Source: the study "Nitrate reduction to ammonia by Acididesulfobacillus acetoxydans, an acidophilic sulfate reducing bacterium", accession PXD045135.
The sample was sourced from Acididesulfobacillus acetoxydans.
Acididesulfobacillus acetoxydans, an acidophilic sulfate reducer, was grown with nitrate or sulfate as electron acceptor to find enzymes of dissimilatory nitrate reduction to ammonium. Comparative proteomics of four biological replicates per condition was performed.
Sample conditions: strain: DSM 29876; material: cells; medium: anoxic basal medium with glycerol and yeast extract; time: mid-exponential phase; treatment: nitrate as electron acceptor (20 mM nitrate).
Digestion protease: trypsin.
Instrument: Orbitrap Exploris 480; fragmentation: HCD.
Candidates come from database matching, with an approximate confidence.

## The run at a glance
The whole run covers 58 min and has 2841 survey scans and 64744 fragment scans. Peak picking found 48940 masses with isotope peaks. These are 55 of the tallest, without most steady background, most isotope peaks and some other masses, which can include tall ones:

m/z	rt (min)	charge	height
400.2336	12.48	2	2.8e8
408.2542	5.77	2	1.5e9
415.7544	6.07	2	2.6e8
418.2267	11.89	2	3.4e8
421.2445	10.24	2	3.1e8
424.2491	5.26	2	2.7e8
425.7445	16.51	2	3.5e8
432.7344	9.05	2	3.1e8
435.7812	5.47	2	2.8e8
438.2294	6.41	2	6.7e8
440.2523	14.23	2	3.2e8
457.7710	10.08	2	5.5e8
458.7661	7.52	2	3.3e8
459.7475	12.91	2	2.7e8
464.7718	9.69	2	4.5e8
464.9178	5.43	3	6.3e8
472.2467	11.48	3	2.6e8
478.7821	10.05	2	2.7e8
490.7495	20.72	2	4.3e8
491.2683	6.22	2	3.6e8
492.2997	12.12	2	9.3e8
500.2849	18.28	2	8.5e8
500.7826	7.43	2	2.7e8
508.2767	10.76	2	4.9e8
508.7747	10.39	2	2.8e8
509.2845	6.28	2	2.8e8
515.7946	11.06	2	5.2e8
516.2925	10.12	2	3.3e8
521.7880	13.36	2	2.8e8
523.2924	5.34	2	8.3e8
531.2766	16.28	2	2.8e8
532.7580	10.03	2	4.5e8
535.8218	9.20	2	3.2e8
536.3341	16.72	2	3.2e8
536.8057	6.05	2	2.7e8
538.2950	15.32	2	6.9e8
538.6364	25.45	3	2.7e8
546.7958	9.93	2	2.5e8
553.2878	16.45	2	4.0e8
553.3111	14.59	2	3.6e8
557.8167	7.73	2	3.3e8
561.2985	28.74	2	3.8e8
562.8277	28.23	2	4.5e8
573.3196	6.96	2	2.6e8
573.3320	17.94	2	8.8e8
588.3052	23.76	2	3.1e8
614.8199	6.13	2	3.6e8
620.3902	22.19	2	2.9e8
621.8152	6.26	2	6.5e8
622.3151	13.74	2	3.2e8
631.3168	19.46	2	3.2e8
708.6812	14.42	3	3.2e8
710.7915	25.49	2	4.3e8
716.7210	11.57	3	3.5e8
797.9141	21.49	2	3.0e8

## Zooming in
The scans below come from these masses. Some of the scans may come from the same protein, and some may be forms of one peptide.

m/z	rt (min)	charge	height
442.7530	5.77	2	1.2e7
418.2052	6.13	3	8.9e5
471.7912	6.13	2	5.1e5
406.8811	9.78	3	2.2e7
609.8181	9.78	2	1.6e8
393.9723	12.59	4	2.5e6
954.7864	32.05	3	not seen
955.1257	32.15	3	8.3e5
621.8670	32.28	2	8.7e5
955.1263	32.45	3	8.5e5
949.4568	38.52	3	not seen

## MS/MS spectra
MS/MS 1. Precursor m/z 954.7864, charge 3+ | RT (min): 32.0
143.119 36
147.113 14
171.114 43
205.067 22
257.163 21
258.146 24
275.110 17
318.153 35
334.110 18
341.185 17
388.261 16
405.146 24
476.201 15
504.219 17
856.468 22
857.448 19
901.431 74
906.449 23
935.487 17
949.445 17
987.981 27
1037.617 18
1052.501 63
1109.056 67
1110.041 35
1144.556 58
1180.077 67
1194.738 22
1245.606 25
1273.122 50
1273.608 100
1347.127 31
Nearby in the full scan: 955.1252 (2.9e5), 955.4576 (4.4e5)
Putative IDs:
1) AVM(+15.99)GEAALEYVRPNMGGEDFSAYLQK: highly likely, 90%
Peak identities: 143.119 [a2], 147.113 [y1], 171.114 [b2], 205.067 [M(+15.99)G internal], 257.163 [y2-H2O], 258.146 [y2-NH3], 318.153 [b3], 334.110 [M(+15.99)GE internal], 388.261 [y3], 405.146 [M(+15.99)GEA internal], 504.219 [b5], 856.468 [y7], 906.449 [y16++], 987.981 [y17++], 1052.501 [y18++], 1109.056 [y19++], 1144.556 [y20++], 1180.077 [y21++], 1273.122 [y23++]

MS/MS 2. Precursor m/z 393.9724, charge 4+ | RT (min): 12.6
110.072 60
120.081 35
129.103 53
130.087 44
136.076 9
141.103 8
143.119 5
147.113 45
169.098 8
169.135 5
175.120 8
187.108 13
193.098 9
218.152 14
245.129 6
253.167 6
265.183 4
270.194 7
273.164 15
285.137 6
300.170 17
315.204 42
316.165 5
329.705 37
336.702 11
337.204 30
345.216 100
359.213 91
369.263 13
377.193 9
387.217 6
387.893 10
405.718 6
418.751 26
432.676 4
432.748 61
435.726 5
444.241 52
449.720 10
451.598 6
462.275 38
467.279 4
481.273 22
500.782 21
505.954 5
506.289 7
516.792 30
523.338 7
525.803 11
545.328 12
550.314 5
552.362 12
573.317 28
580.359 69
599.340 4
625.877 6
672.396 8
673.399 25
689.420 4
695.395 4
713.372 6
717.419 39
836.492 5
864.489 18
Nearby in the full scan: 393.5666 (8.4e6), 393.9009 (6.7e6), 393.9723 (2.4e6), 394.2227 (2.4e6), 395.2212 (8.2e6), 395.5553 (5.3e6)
Putative IDs:
1) GYRPVINDERVVR: almost certain, 99%
Peak identities: 136.076 [imm. Y], 175.120 [y1], 193.098 [a2], 265.183 [y4++], 329.705 [y5++], 377.193 [b3], 387.217 [y6++], 435.726 [y7-NH3++], 444.241 [y7++], 449.720 [b8-NH3++], 451.598 [y11+++], 500.782 [y8++], 505.954 [y12+++], 506.289 [y12+++ iso1], 550.314 [y9++], 573.317 [b5]
Probably mixed in: IRVPGGHFPAK (3+, m/z 393.57): 147.113 [y1], 218.152 [y2], 270.194 [b2], 315.204 [y3], 369.263 [b3], 462.275 [y4], 523.338 [b5], 580.359 [b6], 713.372 [y7], 717.419 [b7], 864.489 [b8]

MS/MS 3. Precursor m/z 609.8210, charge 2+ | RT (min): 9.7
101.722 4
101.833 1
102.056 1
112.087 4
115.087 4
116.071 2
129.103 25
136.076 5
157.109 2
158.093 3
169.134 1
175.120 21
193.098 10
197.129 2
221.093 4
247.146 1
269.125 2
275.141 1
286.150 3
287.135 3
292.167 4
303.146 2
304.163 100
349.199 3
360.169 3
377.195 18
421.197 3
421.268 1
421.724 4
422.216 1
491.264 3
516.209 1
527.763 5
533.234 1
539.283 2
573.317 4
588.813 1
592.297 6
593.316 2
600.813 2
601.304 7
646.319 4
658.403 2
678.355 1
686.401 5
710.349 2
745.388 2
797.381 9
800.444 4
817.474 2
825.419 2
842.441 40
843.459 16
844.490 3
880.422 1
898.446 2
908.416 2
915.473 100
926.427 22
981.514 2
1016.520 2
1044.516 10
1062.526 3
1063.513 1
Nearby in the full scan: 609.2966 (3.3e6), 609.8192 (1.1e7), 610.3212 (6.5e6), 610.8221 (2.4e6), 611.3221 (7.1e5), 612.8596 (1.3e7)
Against scan 2, the neutral mass is about 354.23 Da lighter. The peaks in common include that scan's b3, b5 and y1.
Putative IDs:
1) GYRPVINDER: almost certain, 99%
Peak identities: 102.056 [imm. E], 112.087 [imm. R-NH3], 136.076 [imm. Y], 157.109 [y1-H2O], 158.093 [y1-NH3], 169.134 [PV-CO internal], 175.120 [y1], 193.098 [a2], 197.129 [PV internal], 221.093 [b2], 286.150 [y2-H2O], 287.135 [y2-NH3], 304.163 [y2], 349.199 [a3], 360.169 [b3-NH3], 377.195 [b3], 421.724 [y7++], 491.264 [y8-NH3++], 516.209 [y4-NH3], 533.234 [y4], 539.283 [PVIND internal], 573.317 [b5], 600.813 [p-H2O++], 601.304 [p-NH3++], 646.319 [y5], 658.403 [a6], 686.401 [b6], 745.388 [y6], 800.444 [b7], 825.419 [y7-NH3], 842.441 [y7], 898.446 [b8-NH3], 915.473 [b8], 981.514 [y8-NH3], 1016.520 [a9], 1044.516 [b9]

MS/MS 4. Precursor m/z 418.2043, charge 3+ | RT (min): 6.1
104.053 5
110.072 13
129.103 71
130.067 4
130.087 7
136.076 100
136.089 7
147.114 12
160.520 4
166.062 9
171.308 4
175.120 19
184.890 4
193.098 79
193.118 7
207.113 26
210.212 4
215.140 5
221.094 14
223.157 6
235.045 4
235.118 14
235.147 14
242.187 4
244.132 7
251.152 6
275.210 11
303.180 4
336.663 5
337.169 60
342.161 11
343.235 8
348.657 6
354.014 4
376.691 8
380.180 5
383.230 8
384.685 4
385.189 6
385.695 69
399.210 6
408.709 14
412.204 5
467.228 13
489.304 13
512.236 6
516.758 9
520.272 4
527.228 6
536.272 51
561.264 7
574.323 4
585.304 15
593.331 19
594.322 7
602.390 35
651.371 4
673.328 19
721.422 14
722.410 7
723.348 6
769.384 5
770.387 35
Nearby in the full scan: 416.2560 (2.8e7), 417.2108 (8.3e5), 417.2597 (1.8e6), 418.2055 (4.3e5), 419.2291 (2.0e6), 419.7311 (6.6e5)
Putative IDs:
1) GYVYPHHH(+15.99)AR: more likely than not, 70%
Peak identities: 110.072 [imm. H], 136.076 [imm. Y], 175.120 [y1], 193.098 [a2], 221.094 [b2], 337.169 [y5++], 385.695 [y6++], 399.210 [y3], 412.204 [p-H2O+++], 467.228 [y7++], 516.758 [y8++], 536.272 [y4], 673.328 [y5], 770.387 [y6]

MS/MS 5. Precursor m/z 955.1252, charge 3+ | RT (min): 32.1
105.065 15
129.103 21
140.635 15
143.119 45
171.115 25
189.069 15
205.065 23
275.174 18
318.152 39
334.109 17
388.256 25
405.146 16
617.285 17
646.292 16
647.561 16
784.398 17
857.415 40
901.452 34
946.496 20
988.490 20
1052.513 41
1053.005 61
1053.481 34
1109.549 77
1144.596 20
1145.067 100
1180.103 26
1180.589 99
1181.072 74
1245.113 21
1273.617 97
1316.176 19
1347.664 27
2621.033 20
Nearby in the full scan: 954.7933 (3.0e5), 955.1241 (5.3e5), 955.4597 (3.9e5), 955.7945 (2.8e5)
Compared with scan 1, this peptide measures about 1.02 Da heavier. Shared peaks include scan 1's b2, b3 and y3. Moved by the same mass, divided by the ion's charge: scan 1's y17++ to 988.490, y18++ to 1053.005, y19++ to 1109.549, y20++ to 1145.067, y21++ to 1180.589.
Putative IDs:
1) AVM(+15.99)GEAALEYVRPN(+0.98)MGGEDFSAYLQK: more likely than not, 75%
Peak identities: 129.103 [y1-H2O], 143.119 [a2], 171.115 [b2], 205.065 [M(+15.99)G internal], 275.174 [y2], 318.152 [b3], 334.109 [M(+15.99)GE internal], 388.256 [y3], 405.146 [M(+15.99)GEA internal], 646.292 [b7], 857.415 [y15++], 988.490 [y17++], 1053.005 [y18++], 1109.549 [y19++], 1145.067 [y20++], 1180.589 [y21++], 1245.113 [y22++], 1273.617 [y23++]

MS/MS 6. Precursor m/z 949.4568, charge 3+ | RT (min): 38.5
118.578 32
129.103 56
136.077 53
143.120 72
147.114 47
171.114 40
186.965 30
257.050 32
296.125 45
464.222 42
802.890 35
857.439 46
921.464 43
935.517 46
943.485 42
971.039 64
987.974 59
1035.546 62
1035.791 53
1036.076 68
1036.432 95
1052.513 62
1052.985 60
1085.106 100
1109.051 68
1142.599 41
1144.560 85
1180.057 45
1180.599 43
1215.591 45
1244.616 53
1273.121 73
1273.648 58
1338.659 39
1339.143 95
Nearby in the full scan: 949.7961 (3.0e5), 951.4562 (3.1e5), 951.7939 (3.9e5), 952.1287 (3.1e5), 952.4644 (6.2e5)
Relative to scan 1, this peptide measures about 15.99 Da lighter. The peaks in common include that scan's b2, y1, y17++, y18++, y19++, y20++, y21++ and y23++.
Putative IDs:
1) AVMGEAALEYVRPNMGGEDFSAYLQK: highly likely, 90%
Peak identities: 129.103 [y1-H2O], 136.077 [imm. Y], 143.120 [a2], 147.114 [y1], 171.114 [b2], 987.974 [y17++], 1052.513 [y18++], 1109.051 [y19++], 1144.560 [y20++], 1180.057 [y21++], 1244.616 [y22++], 1273.121 [y23++], 1273.648 [b12-NH3], 1338.659 [y24++]

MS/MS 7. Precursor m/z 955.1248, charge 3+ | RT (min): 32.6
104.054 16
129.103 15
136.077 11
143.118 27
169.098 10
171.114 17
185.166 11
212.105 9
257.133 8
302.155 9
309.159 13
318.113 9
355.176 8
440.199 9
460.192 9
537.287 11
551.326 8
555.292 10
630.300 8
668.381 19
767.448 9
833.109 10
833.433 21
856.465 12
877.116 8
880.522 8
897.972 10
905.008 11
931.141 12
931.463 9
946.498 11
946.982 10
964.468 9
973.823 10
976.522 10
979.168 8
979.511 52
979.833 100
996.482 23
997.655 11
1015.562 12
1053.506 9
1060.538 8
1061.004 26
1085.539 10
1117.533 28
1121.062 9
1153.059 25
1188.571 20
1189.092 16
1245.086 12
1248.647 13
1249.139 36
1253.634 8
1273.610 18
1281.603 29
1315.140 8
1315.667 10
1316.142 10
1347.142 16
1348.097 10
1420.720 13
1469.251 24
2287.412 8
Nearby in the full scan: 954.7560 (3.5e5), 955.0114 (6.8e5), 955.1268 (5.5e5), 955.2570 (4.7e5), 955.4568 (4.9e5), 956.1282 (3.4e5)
Relative to scan 6, this peptide measures about 17.00 Da heavier. The peaks in common include scan 6's b2. Shifted by that mass, divided by the ion's charge: scan 6's y17++ to 996.482, y18++ to 1061.004, y19++ to 1117.533, y20++ to 1153.059, y21++ to 1188.571.
Putative IDs:
1) AVMGEAALEYVRPN(+0.98)M(+15.99)GGEDFSAYLQK: more likely than not, 75%
Peak identities: 104.054 [imm. M], 129.103 [y1-H2O], 136.077 [imm. Y], 143.118 [a2], 171.114 [b2], 302.155 [b3], 318.113 [MGE internal], 551.326 [y4], 630.300 [b7], 856.465 [y7], 964.468 [y17-CH4SO++], 996.482 [y17++], 1061.004 [y18++], 1085.539 [y19-CH4SO++], 1117.533 [y19++], 1121.062 [y20-CH4SO++], 1153.059 [y20++], 1188.571 [y21++], 1281.603 [y23++], 1347.142 [y24++]

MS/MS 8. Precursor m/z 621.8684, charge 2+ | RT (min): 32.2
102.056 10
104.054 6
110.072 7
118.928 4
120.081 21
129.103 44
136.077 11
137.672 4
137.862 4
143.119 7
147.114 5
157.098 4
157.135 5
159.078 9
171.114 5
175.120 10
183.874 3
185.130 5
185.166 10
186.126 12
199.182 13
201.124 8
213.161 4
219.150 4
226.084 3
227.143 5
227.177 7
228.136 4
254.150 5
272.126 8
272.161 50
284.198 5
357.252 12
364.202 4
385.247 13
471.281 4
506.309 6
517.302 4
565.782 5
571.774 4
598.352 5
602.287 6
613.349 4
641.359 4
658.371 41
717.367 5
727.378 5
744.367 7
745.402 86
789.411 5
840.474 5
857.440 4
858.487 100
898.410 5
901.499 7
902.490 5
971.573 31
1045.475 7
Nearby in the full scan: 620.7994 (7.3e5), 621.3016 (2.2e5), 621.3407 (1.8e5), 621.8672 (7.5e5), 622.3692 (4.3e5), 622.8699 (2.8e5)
Putative IDs:
1) TGLILSPTVWR: almost certain, 99%
Peak identities: 143.119 [GL-CO internal], 159.078 [b2], 171.114 [GL internal], 175.120 [y1], 199.182 [LI-CO internal], 201.124 [LS internal], 227.177 [LI internal], 254.150 [b3-H2O], 272.161 [b3], 284.198 [GLI internal], 357.252 [a4], 364.202 [y6-H2O++], 385.247 [b4], 613.349 [p-NH3++], 658.371 [y5], 745.402 [y6], 840.474 [y7-H2O], 858.487 [y7], 971.573 [y8]

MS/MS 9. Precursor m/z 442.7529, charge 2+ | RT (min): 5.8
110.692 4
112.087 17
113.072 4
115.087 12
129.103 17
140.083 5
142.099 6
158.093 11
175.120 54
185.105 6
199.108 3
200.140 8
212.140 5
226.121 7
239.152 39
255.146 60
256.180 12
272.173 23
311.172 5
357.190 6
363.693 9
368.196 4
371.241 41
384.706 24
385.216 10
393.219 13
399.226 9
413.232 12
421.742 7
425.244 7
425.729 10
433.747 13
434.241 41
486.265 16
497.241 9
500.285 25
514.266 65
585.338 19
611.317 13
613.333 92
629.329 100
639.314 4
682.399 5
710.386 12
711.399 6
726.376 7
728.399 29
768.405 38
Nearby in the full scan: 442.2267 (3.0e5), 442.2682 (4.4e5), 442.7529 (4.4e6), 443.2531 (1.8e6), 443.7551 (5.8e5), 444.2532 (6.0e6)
Putative IDs:
1) VREEVPR: almost certain, 99%
Peak identities: 112.087 [imm. R-NH3], 158.093 [y1-NH3], 175.120 [y1], 239.152 [b2-NH3], 255.146 [y2-NH3], 256.180 [b2], 272.173 [y2], 368.196 [b3-NH3], 371.241 [y3], 384.706 [y6-NH3++], 393.219 [y6++], 433.747 [p-H2O++], 434.241 [p-NH3++], 497.241 [b4-NH3], 500.285 [y4], 514.266 [b4], 585.338 [a5], 611.317 [y5-H2O], 613.333 [b5], 629.329 [y5], 710.386 [b6], 768.405 [y6-NH3]

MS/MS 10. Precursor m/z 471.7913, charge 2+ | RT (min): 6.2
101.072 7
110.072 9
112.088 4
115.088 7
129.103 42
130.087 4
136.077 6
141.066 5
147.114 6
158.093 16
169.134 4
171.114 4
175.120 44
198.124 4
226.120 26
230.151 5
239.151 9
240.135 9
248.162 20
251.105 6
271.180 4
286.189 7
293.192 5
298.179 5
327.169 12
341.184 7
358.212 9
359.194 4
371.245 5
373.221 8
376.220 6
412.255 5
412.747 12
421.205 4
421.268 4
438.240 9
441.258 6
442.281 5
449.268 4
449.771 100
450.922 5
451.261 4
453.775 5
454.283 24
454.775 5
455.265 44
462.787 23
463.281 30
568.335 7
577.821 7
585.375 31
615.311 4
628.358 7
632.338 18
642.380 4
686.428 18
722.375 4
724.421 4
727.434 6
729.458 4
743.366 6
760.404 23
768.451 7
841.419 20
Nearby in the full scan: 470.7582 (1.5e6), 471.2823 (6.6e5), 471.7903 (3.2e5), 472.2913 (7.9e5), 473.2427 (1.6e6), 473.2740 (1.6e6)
Putative IDs:
1) QKTPLVTR: almost certain, 98%
Peak identities: 101.072 [a1], 112.088 [imm. R-NH3], 158.093 [y1-NH3], 175.120 [y1], 239.151 [b2-H2O], 240.135 [b2-NH3], 293.192 [y5++], 341.184 [b3-NH3], 358.212 [b3], 376.220 [b7-NH3++], 438.240 [b4-NH3], 455.265 [b4], 462.787 [p-H2O++], 463.281 [p-NH3++], 585.375 [y5], 686.428 [y6]

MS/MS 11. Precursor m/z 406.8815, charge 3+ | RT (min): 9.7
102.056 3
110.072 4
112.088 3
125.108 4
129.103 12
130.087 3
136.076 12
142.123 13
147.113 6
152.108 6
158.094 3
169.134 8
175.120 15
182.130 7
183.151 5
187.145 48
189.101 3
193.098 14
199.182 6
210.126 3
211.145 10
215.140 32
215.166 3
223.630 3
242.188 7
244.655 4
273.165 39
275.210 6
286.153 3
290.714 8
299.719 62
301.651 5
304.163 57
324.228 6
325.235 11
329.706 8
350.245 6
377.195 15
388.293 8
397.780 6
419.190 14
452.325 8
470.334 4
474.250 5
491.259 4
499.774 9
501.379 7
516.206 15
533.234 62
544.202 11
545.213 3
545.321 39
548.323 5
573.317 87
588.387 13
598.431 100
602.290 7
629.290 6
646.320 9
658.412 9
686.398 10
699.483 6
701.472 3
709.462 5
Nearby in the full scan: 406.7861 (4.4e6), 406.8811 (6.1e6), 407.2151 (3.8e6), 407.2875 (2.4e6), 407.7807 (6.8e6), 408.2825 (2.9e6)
The same neutral mass as scan 3, in a different charge state and at about the same time. Shared peaks include that scan's b3, b5, b6, y1, y2, y4 and y5.
Putative IDs:
1) GYRPVINDER: almost certain, 99%
Peak identities: 102.056 [imm. E], 112.088 [imm. R-NH3], 136.076 [imm. Y], 158.094 [y1-NH3], 175.120 [y1], 189.101 [b3++], 193.098 [a2], 286.153 [y2-H2O], 304.163 [y2], 377.195 [b3], 419.190 [y3], 474.250 [b4], 491.259 [y8-NH3++], 499.774 [y8++], 516.206 [y4-NH3], 533.234 [y4], 545.321 [a5], 573.317 [b5], 629.290 [y5-NH3], 646.320 [y5], 686.398 [b6]

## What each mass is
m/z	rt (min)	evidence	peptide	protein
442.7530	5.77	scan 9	VREEVPR	N-acyl-L-amino acid amidohydrolase (A0A8S0X6S2)
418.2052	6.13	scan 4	GYVYPHHH(+15.99)AR (uncertain)	N-acyl-L-amino acid amidohydrolase (A0A8S0X6S2), if the peptide is right
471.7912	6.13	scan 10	QKTPLVTR	4Fe-4S ferredoxin iron-sulfur binding domain protein (A0A8S0XXX1)
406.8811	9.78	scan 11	GYRPVINDER	N-acyl-L-amino acid amidohydrolase (A0A8S0X6S2)
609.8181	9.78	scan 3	GYRPVINDER	N-acyl-L-amino acid amidohydrolase (A0A8S0X6S2)
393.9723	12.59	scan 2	GYRPVINDERVVR	N-acyl-L-amino acid amidohydrolase (A0A8S0X6S2)
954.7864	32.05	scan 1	AVM(+15.99)GEAALEYVRPNMGGEDFSAYLQK	N-acyl-L-amino acid amidohydrolase (A0A8S0X6S2)
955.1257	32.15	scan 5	AVM(+15.99)GEAALEYVRPN(+0.98)MGGEDFSAYLQK (uncertain)	N-acyl-L-amino acid amidohydrolase (A0A8S0X6S2), if the peptide is right
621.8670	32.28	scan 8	TGLILSPTVWR	4Fe-4S ferredoxin iron-sulfur binding domain protein (A0A8S0XXX1)
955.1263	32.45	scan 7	AVMGEAALEYVRPN(+0.98)M(+15.99)GGEDFSAYLQK (uncertain)	N-acyl-L-amino acid amidohydrolase (A0A8S0X6S2), if the peptide is right
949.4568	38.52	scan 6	AVMGEAALEYVRPNMGGEDFSAYLQK	N-acyl-L-amino acid amidohydrolase (A0A8S0X6S2)

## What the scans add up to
- Scans 1, 2, 3, 6, 9 and 11: 4 peptides of N-acyl-L-amino acid amidohydrolase (DEACI_0801, A0A8S0X6S2). These scans cover residues 318-324, 348-360 and 368-393 of its 445 residues. Scans 4, 5 and 7 may belong here too.
- Scans 8 and 10: 2 peptides of 4Fe-4S ferredoxin iron-sulfur binding domain protein (DEACI_2638, A0A8S0XXX1). These scans cover residues 9-16 and 223-233 of its 392 residues.